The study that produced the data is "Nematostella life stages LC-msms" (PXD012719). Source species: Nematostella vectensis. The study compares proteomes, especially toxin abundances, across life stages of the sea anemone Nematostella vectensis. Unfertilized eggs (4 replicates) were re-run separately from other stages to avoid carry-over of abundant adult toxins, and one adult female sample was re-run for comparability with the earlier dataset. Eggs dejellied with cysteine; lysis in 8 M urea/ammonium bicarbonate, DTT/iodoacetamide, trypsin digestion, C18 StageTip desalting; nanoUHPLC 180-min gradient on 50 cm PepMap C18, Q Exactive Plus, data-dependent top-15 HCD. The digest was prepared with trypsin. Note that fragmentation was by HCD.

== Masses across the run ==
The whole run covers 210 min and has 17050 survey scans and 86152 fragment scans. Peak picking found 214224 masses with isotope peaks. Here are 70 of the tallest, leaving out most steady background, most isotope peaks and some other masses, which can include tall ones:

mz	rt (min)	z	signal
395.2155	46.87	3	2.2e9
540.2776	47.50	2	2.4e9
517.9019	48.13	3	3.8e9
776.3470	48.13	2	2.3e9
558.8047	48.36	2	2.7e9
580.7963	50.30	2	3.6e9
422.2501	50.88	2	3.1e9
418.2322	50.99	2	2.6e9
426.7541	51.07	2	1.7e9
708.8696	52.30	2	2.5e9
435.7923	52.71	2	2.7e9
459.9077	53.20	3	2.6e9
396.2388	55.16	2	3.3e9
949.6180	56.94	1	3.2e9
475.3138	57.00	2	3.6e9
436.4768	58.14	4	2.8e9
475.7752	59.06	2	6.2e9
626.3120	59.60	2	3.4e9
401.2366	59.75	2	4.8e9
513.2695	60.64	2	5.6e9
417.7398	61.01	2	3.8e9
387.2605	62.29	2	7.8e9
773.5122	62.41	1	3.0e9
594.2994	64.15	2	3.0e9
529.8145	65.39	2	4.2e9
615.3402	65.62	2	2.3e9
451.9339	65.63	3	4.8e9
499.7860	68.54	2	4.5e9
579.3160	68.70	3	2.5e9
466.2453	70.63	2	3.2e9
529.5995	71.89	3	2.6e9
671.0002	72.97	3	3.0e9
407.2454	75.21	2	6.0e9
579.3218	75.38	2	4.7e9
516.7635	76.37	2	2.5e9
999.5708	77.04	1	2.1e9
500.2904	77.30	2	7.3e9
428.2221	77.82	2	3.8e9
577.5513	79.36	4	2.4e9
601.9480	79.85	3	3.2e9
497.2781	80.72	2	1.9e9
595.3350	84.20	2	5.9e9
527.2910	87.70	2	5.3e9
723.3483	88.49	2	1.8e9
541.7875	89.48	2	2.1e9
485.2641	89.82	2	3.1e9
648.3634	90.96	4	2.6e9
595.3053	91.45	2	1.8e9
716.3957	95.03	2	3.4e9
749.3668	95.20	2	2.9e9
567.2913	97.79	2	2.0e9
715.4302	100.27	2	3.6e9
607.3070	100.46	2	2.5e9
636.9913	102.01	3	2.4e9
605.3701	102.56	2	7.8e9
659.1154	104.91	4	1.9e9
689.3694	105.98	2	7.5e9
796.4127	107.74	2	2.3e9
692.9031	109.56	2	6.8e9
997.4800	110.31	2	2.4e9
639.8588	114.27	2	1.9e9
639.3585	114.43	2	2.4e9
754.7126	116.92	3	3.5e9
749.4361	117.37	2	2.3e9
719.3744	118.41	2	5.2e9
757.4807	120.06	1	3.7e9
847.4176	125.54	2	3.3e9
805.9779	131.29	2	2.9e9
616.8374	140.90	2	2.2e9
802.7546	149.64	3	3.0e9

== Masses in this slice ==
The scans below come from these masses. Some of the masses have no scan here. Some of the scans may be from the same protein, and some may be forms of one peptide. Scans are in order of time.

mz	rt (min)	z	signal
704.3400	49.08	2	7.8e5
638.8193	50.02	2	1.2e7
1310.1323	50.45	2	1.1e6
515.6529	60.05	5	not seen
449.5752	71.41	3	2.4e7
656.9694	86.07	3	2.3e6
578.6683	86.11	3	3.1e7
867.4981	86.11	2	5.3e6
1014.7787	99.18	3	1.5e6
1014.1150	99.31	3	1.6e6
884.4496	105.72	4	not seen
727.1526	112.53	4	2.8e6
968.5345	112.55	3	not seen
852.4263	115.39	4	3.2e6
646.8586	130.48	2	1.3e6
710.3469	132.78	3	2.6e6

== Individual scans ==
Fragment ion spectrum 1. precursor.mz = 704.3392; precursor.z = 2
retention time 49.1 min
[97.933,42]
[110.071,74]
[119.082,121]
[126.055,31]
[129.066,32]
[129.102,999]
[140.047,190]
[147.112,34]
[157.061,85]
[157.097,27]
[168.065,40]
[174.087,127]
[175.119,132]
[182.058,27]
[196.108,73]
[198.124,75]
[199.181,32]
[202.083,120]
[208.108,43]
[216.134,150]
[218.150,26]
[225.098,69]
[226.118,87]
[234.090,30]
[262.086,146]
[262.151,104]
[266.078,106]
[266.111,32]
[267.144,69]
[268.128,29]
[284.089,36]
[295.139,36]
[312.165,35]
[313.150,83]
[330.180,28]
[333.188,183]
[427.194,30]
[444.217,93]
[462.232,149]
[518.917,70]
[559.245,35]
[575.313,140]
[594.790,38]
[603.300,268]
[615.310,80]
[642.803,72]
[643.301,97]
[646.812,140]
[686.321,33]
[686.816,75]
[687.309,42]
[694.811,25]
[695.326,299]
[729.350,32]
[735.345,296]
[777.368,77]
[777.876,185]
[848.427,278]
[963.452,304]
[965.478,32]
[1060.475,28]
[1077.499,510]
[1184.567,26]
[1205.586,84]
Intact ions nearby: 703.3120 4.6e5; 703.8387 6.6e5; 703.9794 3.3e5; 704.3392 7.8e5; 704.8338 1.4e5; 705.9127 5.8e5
Best hit: NSKNDLC[+57.0215]LEASR selected as M+1
Confidence: 99%
Assigned peaks:
- 175.119: y(1)
- 262.151: y(2)
- 333.188: y(3)
- 462.232: y(4)
- 575.313: y(5)
- 735.345: y(6)
- 848.427: y(7)
- 963.452: y(8)
- 1077.499: y(9)
- 1205.586: y(10)
- 603.300: y(10)^2+
- 646.812: y(11)^2+
- 202.083: b(2)
- 330.180: b(3)
- 444.217: b(4)
- 559.245: b(5)
- 1060.475: y(9)-NH3
- 594.790: y(10)-NH3^2+
- 312.165: b(3)-H2O
- 313.150: b(3)-NH3
- 427.194: b(4)-NH3
- 174.087: a(2)
- 695.326: precursor-NH3^2+
- 198.124: int(SK-H2O)
- 216.134: int(SK)

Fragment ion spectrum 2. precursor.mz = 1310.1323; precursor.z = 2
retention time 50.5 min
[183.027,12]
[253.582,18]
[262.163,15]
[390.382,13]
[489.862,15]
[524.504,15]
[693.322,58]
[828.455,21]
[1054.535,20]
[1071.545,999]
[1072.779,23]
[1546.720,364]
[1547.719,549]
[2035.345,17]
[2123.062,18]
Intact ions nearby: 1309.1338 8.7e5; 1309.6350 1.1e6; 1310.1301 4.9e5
Best hit: not identified

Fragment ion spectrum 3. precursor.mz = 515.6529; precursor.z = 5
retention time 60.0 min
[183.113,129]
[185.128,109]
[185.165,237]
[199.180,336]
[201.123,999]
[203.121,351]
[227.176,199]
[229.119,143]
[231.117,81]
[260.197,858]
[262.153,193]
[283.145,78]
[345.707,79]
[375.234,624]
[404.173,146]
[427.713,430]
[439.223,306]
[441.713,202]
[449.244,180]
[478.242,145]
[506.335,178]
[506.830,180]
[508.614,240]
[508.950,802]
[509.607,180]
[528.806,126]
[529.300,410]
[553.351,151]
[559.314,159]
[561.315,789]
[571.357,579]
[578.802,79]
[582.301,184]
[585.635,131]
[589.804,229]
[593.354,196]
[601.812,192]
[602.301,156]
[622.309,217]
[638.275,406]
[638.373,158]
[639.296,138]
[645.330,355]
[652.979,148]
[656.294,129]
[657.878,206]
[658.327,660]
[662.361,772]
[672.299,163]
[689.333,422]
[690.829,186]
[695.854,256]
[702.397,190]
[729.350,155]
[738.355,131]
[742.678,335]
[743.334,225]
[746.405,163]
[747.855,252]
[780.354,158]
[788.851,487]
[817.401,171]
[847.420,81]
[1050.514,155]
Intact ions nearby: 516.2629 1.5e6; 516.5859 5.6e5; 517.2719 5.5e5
Best hit: SC[+57.0215]RPGNFNLRDDSGVPRDPGDIK selected as M+2
Confidence: 90%
Assigned peaks:
- 260.197: y(2)
- 529.300: y(5)
- 449.244: y(8)^2+
- 404.173: b(3)
- 672.299: b(6)
- 788.851: b(14)^2+

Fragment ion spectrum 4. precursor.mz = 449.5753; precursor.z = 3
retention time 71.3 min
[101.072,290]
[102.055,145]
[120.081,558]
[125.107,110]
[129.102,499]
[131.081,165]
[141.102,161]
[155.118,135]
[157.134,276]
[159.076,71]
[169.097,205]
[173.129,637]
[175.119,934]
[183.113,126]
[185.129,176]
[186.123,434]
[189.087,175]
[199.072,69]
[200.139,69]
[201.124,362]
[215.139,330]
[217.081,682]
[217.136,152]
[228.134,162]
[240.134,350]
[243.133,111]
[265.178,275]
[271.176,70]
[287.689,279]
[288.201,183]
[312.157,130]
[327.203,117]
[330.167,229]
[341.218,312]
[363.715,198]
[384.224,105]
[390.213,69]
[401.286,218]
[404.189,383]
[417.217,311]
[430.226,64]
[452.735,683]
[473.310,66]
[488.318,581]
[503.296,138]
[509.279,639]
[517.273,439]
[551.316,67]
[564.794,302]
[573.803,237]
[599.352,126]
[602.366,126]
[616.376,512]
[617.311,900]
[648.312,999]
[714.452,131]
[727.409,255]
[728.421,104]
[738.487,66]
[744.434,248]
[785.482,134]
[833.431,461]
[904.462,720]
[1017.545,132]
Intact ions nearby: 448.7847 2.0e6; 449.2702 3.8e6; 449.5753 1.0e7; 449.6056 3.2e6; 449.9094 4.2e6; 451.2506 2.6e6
Best hit: ELSLSESNRRR
Confidence: 90%
Assigned peaks:
- 175.119: y(1)
- 904.462: y(7)
- 452.735: y(7)^2+
- 1017.545: y(8)
- 509.279: y(8)^2+
- 243.133: b(2)
- 330.167: b(3)
- 312.157: b(3)-H2O
- 102.055: a(1)
- 215.139: a(2)

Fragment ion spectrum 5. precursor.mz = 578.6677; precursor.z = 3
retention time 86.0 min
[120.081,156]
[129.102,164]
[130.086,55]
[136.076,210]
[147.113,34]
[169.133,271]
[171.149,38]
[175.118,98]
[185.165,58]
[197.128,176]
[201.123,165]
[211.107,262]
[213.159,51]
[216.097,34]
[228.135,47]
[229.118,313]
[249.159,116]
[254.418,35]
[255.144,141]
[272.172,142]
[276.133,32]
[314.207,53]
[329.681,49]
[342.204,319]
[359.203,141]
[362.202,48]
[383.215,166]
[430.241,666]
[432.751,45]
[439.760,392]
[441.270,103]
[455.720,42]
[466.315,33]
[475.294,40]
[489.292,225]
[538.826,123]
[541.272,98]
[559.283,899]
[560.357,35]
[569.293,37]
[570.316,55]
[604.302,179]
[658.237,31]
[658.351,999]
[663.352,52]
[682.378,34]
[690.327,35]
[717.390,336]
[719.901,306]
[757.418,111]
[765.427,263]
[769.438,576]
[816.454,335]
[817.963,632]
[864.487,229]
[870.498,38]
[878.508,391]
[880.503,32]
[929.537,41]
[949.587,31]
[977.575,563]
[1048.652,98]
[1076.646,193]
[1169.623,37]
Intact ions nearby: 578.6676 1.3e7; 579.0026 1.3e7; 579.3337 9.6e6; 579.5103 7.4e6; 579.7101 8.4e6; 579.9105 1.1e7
Best hit: VPVLRPSDLVVEASPR
Confidence: 99%
Assigned peaks:
- 175.118: y(1)
- 272.172: y(2)
- 359.203: y(3)
- 430.241: y(4)
- 559.283: y(5)
- 658.351: y(6)
- 329.681: y(6)^2+
- 757.418: y(7)
- 870.498: y(8)
- 1169.623: y(11)
- 719.901: y(13)^2+
- 769.438: y(14)^2+
- 817.963: y(15)^2+
- 197.128: b(2)
- 864.487: b(8)
- 432.751: b(8)^2+
- 977.575: b(9)
- 489.292: b(9)^2+
- 1076.646: b(10)
- 538.826: b(10)^2+
- 255.144: y(2)-NH3
- 541.272: y(5)-H2O
- 169.133: a(2)
- 949.587: a(9)
- 1048.652: a(10)
- 185.165: int(VL-CO)
- 201.123: int(DL-CO)
- 213.159: int(VL)
- 229.118: int(DL)
- 441.270: int(LVVE)
- 466.315: int(PVLR)

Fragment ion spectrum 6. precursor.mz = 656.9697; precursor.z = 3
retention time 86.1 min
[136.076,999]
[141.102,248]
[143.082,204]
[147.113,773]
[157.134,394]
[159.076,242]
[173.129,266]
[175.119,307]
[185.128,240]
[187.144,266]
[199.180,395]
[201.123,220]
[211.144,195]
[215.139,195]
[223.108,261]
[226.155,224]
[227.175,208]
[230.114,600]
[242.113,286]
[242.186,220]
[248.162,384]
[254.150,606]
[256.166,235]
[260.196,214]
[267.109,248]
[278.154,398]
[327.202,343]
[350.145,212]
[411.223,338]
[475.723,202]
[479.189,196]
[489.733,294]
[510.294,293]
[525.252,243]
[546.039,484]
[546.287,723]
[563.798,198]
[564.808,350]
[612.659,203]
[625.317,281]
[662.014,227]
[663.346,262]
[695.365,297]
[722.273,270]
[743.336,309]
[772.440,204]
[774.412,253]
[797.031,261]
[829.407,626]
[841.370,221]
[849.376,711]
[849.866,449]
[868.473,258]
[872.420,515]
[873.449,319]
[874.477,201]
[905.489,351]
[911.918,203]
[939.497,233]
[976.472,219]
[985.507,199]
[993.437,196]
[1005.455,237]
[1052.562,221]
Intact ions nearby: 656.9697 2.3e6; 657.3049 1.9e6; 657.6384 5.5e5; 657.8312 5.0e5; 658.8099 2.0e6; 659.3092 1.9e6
Best hit: GTIPDHENEFGFDVYTK
Confidence: 99%
Assigned peaks:
- 147.113: y(1)
- 248.162: y(2)
- 411.223: y(3)
- 510.294: y(4)
- 625.317: y(5)
- 829.407: y(7)
- 976.472: y(8)
- 743.336: y(12)^2+
- 849.376: y(14)^2+
- 159.076: b(2)
- 993.437: b(9)
- 254.150: b(3)-H2O
- 350.145: int(PDH)
- 479.189: int(PDHE)
- 722.273: int(PDHENE)
- 136.076: imm Y

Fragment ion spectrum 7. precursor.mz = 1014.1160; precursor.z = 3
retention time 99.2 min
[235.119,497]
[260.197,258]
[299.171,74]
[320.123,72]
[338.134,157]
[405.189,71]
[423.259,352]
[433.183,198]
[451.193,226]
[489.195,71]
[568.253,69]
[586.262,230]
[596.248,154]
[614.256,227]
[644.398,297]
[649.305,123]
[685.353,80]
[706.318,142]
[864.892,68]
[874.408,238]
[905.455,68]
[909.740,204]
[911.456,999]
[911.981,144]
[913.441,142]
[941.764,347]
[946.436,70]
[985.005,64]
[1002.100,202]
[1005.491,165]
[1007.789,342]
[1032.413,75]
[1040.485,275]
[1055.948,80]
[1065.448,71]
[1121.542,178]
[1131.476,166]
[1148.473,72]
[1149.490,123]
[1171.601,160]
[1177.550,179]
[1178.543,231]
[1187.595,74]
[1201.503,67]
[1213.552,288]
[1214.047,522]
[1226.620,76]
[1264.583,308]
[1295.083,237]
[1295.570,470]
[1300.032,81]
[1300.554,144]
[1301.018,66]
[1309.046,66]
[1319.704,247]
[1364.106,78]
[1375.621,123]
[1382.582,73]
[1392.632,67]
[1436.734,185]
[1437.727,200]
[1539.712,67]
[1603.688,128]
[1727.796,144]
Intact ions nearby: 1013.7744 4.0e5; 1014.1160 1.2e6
Best hit: ESPHYGEYSVYSTFQSHEPEFDYLK selected as M+1
Confidence: 99%
Assigned peaks:
- 260.197: y(2)
- 423.259: y(3)
- 685.353: y(5)
- 911.456: y(7)
- 1040.485: y(8)
- 1177.550: y(9)
- 1264.583: y(10)
- 1392.632: y(11)
- 1539.712: y(12)
- 1727.796: y(14)
- 1213.552: y(20)^2+
- 1295.083: y(21)^2+
- 451.193: b(4)
- 614.256: b(5)
- 1149.490: b(10)
- 1309.046: b(22)^2+
- 1375.621: y(11)-NH3
- 433.183: b(4)-H2O
- 596.248: b(5)-H2O
- 1032.413: b(9)-H2O
- 1131.476: b(10)-H2O
- 1055.948: b(18)-H2O^2+
- 1300.032: b(22)-H2O^2+
- 586.262: a(5)
- 1007.789: precursor-H2O^3+
- 235.119: int(PH)
- 489.195: int(PEFD)
- 1178.543: y(9) isotope
- 1214.047: y(20)^2+ isotope

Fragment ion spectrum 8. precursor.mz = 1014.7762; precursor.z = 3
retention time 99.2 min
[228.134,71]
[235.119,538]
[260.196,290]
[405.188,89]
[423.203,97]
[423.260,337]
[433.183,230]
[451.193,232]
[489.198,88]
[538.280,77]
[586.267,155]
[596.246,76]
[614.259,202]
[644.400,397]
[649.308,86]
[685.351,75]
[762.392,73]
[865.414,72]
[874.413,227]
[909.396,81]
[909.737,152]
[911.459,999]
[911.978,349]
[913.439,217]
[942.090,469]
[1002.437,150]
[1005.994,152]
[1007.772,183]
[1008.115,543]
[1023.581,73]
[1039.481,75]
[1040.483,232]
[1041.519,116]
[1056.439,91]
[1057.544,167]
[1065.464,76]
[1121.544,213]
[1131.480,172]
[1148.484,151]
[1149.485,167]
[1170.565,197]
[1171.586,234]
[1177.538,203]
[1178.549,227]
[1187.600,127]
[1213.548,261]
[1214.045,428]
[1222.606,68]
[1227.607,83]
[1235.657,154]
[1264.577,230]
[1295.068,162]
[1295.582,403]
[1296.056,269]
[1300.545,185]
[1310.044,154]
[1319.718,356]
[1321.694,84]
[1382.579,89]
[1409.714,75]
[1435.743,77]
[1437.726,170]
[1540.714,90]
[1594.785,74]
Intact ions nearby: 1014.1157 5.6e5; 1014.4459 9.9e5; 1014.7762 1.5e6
Best hit: ESPHYGEYSVYSTFQ[+0.9840]SHEPEFDYLK selected as M+2
Confidence: 85%
Other possibilities: ESPHYGEYSVYSTFQSHEPEFDYLK selected as M+3 - 5%
Either deamidation, or the instrument picked a heavier isotope.
Assigned peaks for the leading candidate:
- 260.196: y(2)
- 423.260: y(3)
- 538.280: y(4)
- 685.351: y(5)
- 911.459: y(7)
- 1040.483: y(8)
- 1177.538: y(9)
- 1264.577: y(10)
- 1540.714: y(12)
- 1039.481: y(17)^2+
- 1214.045: y(20)^2+
- 1295.582: y(21)^2+
- 909.737: y(22)^3+
- 942.090: y(23)^3+
- 451.193: b(4)
- 614.259: b(5)
- 1149.485: b(10)
- 433.183: b(4)-H2O
- 596.246: b(5)-H2O
- 1131.480: b(10)-H2O
- 1056.439: b(18)-H2O^2+
- 1300.545: b(22)-H2O^2+
- 1382.579: b(23)-NH3^2+
- 1008.115: precursor-H2O^3+
- 235.119: int(PH)
- 489.198: int(PEFD)
- 1178.549: y(9) isotope

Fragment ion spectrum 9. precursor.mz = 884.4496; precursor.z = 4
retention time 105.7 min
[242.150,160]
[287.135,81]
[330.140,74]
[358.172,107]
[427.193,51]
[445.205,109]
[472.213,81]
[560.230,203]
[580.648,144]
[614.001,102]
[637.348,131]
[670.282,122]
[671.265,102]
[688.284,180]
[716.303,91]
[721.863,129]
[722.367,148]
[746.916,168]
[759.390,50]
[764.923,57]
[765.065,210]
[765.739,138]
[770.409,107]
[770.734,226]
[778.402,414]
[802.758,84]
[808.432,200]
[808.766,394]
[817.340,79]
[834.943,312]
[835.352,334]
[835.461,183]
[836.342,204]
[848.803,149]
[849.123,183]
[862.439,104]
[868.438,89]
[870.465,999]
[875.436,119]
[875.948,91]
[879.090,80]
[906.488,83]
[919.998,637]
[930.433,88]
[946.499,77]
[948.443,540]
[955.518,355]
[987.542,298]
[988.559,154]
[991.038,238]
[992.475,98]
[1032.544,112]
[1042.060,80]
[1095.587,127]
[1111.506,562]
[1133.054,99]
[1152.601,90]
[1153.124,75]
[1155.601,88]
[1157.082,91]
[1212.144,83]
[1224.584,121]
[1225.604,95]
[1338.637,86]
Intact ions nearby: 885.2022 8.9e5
Best hit: KILHTAWHPNEDIIAVAATNNLYLFQDSHTT selected as M+1
Confidence: 99%
Assigned peaks:
- 358.172: y(3)
- 445.205: y(4)
- 560.230: y(5)
- 688.284: y(6)
- 835.352: y(7)
- 948.443: y(8)
- 1111.506: y(9)
- 1224.584: y(10)
- 1338.637: y(11)
- 1225.604: y(22)^2+
- 987.542: b(8)
- 721.863: b(12)^2+
- 778.402: b(13)^2+
- 834.943: b(14)^2+
- 870.465: b(15)^2+
- 580.648: b(15)^3+
- 919.998: b(16)^2+
- 955.518: b(17)^2+
- 637.348: b(17)^3+
- 991.038: b(18)^2+
- 1155.601: b(21)^2+
- 770.734: b(21)^3+
- 1212.144: b(22)^2+
- 808.432: b(22)^3+
- 427.193: y(4)-H2O
- 670.282: y(6)-H2O
- 671.265: y(6)-NH3
- 817.340: y(7)-H2O
- 930.433: y(8)-H2O
- 1032.544: b(19)-H2O^2+
- 242.150: int(AVA)
- 287.135: int(ATN)
- 330.140: int(TNN)
- 722.367: b(12)^2+ isotope
- 808.766: b(22)^3+ isotope

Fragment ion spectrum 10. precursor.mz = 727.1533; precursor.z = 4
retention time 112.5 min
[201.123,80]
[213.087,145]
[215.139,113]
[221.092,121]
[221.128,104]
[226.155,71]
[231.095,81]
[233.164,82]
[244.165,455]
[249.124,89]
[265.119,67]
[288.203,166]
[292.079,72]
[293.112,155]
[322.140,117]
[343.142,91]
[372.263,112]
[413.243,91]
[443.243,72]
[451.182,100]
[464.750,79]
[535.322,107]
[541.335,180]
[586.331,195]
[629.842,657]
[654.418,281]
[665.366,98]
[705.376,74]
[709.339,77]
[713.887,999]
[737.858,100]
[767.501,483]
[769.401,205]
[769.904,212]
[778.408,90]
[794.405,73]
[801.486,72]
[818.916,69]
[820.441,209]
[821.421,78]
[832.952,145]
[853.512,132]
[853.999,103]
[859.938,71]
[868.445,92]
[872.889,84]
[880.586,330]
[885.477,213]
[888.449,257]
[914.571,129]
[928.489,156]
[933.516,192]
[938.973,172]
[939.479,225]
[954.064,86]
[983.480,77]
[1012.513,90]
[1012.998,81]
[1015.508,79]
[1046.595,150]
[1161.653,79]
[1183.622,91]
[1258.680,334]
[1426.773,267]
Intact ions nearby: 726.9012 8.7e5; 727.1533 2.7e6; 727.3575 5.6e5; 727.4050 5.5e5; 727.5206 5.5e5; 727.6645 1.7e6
Best hit: ILKLEGLIFTGYEPAPDLGNNIYKPK selected as M+2
Confidence: 99%
Assigned peaks:
- 244.165: y(2)
- 372.263: y(3)
- 535.322: y(4)
- 933.516: y(8)
- 1046.595: y(9)
- 1258.680: y(11)
- 629.842: y(11)^2+
- 665.366: y(12)^2+
- 1426.773: y(13)
- 713.887: y(13)^2+
- 778.408: y(14)^2+
- 859.938: y(15)^2+
- 888.449: y(16)^2+
- 938.973: y(17)^2+
- 1012.513: y(18)^2+
- 654.418: b(6)
- 767.501: b(7)
- 880.586: b(8)
- 226.155: y(2)-H2O
- 705.376: y(13)-NH3^2+
- 769.401: y(14)-H2O^2+
- 769.904: y(14)-NH3^2+
- 213.087: int(PD)
- 221.092: int(GY)
- 221.128: int(FT-CO)
- 249.124: int(FT)
- 265.119: int(YE-CO)
- 293.112: int(YE)
- 322.140: int(TGY)
- 451.182: int(TGYE)
- 939.479: y(17)^2+ isotope

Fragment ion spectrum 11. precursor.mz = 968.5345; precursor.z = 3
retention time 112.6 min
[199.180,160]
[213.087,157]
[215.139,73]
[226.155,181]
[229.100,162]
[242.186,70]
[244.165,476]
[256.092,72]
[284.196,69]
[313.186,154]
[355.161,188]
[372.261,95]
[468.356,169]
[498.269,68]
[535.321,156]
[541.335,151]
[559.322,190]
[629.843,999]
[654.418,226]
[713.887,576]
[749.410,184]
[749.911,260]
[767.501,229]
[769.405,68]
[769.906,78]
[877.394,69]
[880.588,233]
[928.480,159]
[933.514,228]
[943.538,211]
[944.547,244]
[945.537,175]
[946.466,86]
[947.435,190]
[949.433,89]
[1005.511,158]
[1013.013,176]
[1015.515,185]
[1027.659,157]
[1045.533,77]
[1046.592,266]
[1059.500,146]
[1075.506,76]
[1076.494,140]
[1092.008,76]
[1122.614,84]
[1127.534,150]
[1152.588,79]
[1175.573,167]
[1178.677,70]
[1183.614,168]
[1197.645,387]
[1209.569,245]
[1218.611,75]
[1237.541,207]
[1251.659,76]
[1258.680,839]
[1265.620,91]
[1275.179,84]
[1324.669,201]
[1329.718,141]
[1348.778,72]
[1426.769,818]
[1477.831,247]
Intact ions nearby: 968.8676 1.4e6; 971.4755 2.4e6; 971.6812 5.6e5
Best hit: ILKLEGLIFTGYEPAPDLGNNIYKPK
Confidence: 99%
Assigned peaks:
- 244.165: y(2)
- 372.261: y(3)
- 535.321: y(4)
- 933.514: y(8)
- 1046.592: y(9)
- 1258.680: y(11)
- 629.843: y(11)^2+
- 1329.718: y(12)
- 1426.769: y(13)
- 713.887: y(13)^2+
- 1218.611: y(22)^2+
- 1275.179: y(23)^2+
- 468.356: b(4)
- 654.418: b(6)
- 767.501: b(7)
- 880.588: b(8)
- 1027.659: b(9)
- 1348.778: b(12)
- 1477.831: b(13)
- 226.155: y(2)-H2O
- 769.405: y(14)-H2O^2+
- 199.180: a(2)
- 213.087: int(PD)
- 242.186: int(LK)
- 284.196: int(GLI)
- 769.906: y(14)-H2O^2+ isotope

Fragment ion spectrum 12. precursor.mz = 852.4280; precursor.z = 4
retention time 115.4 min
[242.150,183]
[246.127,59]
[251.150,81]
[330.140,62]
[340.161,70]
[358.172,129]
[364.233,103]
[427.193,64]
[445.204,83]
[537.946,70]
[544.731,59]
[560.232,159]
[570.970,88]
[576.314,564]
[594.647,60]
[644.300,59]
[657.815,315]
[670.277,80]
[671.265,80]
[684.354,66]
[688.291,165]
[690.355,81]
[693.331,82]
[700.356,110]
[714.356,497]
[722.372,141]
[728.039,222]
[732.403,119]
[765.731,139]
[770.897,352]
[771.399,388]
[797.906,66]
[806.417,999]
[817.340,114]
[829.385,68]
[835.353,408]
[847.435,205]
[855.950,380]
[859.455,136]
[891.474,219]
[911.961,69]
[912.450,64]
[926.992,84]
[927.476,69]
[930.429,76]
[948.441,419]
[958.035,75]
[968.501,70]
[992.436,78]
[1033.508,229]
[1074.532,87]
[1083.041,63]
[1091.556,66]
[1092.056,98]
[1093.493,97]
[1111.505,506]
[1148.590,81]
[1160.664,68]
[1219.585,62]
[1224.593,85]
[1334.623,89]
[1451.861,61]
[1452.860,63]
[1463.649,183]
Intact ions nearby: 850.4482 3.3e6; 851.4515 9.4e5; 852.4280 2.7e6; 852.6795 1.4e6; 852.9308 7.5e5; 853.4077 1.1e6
Best hit: ILHTAWHPNEDIIAVAATNNLYLFQDSHTT selected as M+1
Confidence: 90%
Assigned peaks:
- 358.172: y(3)
- 445.204: y(4)
- 560.232: y(5)
- 688.291: y(6)
- 835.353: y(7)
- 948.441: y(8)
- 1111.505: y(9)
- 1224.593: y(10)
- 364.233: b(3)
- 859.455: b(7)
- 657.815: b(11)^2+
- 714.356: b(12)^2+
- 770.897: b(13)^2+
- 806.417: b(14)^2+
- 537.946: b(14)^3+
- 855.950: b(15)^2+
- 570.970: b(15)^3+
- 891.474: b(16)^2+
- 594.647: b(16)^3+
- 926.992: b(17)^2+
- 1091.556: b(20)^2+
- 728.039: b(20)^3+
- 765.731: b(21)^3+
- 340.161: y(3)-H2O
- 427.193: y(4)-H2O
- 670.277: y(6)-H2O
- 671.265: y(6)-NH3
- 817.340: y(7)-H2O
- 930.429: y(8)-H2O
- 1093.493: y(9)-H2O
- 797.906: b(14)-NH3^2+
- 847.435: b(15)-NH3^2+
- 968.501: b(18)-H2O^2+
- 1083.041: b(20)-NH3^2+
- 242.150: int(AVA)
- 251.150: int(LH)
- 330.140: int(TNN)
- 771.399: b(13)^2+ isotope
- 1092.056: b(20)^2+ isotope

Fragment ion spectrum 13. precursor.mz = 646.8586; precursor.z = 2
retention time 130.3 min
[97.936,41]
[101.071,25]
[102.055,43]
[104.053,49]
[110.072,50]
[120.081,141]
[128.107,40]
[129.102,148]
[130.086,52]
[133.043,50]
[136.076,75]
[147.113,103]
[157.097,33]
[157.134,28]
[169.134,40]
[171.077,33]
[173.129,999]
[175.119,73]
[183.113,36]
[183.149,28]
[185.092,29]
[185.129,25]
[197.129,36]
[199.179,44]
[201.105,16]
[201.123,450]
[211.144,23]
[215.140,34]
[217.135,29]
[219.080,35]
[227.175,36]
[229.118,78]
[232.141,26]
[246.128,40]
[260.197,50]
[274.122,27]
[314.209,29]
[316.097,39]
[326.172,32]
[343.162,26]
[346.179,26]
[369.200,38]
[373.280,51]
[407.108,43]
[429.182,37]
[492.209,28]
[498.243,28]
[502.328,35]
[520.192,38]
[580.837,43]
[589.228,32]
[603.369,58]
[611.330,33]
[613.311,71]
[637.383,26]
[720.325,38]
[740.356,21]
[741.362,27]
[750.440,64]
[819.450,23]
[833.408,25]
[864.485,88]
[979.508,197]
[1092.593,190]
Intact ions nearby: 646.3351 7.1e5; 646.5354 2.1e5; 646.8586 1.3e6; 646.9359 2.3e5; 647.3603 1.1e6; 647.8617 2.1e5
Best hit: SILDNFTEILK
Confidence: 99%
Assigned peaks:
- 147.113: y(1)
- 260.197: y(2)
- 373.280: y(3)
- 502.328: y(4)
- 603.369: y(5)
- 750.440: y(6)
- 864.485: y(7)
- 979.508: y(8)
- 1092.593: y(9)
- 201.123: b(2)
- 314.209: b(3)
- 129.102: y(1)-H2O
- 130.086: y(1)-NH3
- 183.113: b(2)-H2O
- 173.129: a(2)
- 199.179: int(IL-CO)
- 227.175: int(IL)
- 229.118: int(LD)
- 343.162: int(LDN)
- 492.209: int(NFTE)
- 102.055: imm E
- 120.081: imm F

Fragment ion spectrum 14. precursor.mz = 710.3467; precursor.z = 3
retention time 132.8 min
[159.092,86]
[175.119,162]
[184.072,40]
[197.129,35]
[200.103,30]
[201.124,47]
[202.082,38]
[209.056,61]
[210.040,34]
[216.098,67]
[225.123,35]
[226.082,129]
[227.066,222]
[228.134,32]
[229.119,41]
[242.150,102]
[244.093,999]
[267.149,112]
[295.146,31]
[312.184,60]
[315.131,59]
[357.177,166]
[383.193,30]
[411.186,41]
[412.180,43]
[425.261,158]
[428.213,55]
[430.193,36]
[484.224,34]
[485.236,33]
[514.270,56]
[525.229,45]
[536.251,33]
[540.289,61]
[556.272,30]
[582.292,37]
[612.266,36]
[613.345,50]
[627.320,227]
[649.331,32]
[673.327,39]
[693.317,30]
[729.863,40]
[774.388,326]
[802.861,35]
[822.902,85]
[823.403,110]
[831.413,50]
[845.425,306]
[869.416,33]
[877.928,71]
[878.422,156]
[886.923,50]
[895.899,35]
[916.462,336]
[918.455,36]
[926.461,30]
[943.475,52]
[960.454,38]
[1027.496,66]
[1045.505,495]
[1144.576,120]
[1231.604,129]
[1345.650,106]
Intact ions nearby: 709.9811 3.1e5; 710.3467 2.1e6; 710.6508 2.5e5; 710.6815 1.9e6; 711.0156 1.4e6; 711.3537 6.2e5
Best hit: DQLQADLNSVEAAFSDLHR
Confidence: 99%
Assigned peaks:
- 175.119: y(1)
- 425.261: y(3)
- 540.289: y(4)
- 627.320: y(5)
- 774.388: y(6)
- 845.425: y(7)
- 916.462: y(8)
- 1045.505: y(9)
- 1144.576: y(10)
- 1231.604: y(11)
- 1345.650: y(12)
- 673.327: y(12)^2+
- 729.863: y(13)^2+
- 822.902: y(15)^2+
- 886.923: y(16)^2+
- 943.475: y(17)^2+
- 244.093: b(2)
- 357.177: b(3)
- 485.236: b(4)
- 556.272: b(5)
- 1027.496: y(9)-H2O
- 877.928: y(16)-H2O^2+
- 878.422: y(16)-NH3^2+
- 226.082: b(2)-H2O
- 227.066: b(2)-NH3
- 216.098: a(2)
- 184.072: int(NS-H2O)
- 200.103: int(QA)
- 201.124: int(DL-CO)
- 202.082: int(NS)
- 228.134: int(LN)
- 229.119: int(DL)
- 242.150: int(QL)
- 315.131: int(QAD)
- 428.213: int(LQAD)
- 430.193: int(DLNS)
- 823.403: y(15)^2+ isotope

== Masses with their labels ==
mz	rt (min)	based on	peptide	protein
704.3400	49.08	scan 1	NSKNDLC[+57.0215]LEASR selected as M+1	Serine/threonine-protein phosphatase 2A 55 kDa regulatory subunit B (A7SQ97)
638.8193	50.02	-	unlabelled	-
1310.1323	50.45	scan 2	unlabelled	-
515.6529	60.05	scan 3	SC[+57.0215]RPGNFNLRDDSGVPRDPGDIK selected as M+2	Serine/threonine-protein phosphatase 2A 55 kDa regulatory subunit B (A7SQ97)
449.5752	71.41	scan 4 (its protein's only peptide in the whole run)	ELSLSESNRRR	Protein-cysteine N-palmitoyltransferase HHAT (A7ST26) (rests on one peptide)
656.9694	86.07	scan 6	GTIPDHENEFGFDVYTK	Arsenite methyltransferase (A7RZB0)
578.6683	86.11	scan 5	VPVLRPSDLVVEASPR	Serine/threonine-protein phosphatase 2A 55 kDa regulatory subunit B (A7SQ97)
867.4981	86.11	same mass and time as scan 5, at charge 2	VPVLRPSDLVVEASPR	Serine/threonine-protein phosphatase 2A 55 kDa regulatory subunit B (A7SQ97)
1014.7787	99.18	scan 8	ESPHYGEYSVYSTFQ[+0.9840]SHEPEFDYLK selected as M+2	Serine/threonine-protein phosphatase 2A 55 kDa regulatory subunit B (A7SQ97)
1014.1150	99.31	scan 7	ESPHYGEYSVYSTFQSHEPEFDYLK selected as M+1	Serine/threonine-protein phosphatase 2A 55 kDa regulatory subunit B (A7SQ97)
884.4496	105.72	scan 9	KILHTAWHPNEDIIAVAATNNLYLFQDSHTT selected as M+1	Serine/threonine-protein phosphatase 2A 55 kDa regulatory subunit B (A7SQ97)
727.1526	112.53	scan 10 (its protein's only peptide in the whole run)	ILKLEGLIFTGYEPAPDLGNNIYKPK selected as M+2	Secreted protein (A7SBG0) (rests on one peptide)
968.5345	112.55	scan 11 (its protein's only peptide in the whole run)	ILKLEGLIFTGYEPAPDLGNNIYKPK	Secreted protein (A7SBG0) (rests on one peptide)
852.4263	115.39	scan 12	ILHTAWHPNEDIIAVAATNNLYLFQDSHTT selected as M+1	Serine/threonine-protein phosphatase 2A 55 kDa regulatory subunit B (A7SQ97)
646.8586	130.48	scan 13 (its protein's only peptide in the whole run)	SILDNFTEILK	Mediator of RNA polymerase II transcription subunit 22 (A7RN15) (rests on one peptide)
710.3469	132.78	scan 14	DQLQADLNSVEAAFSDLHR	Transforming acidic coiled-coil-containing protein C-terminal domain-containing protein (A7S0Q7)

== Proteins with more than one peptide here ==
- Scans 1, 3, 5, 7, 8, 9 and 12: 6 peptides of Serine/threonine-protein phosphatase 2A 55 kDa regulatory subunit B (NEMVEDRAFT_v1g192352, A7SQ97). These scans cover residues 62-86, 126-148, 152-167, 370-381 and 416-446 of its 446 residues.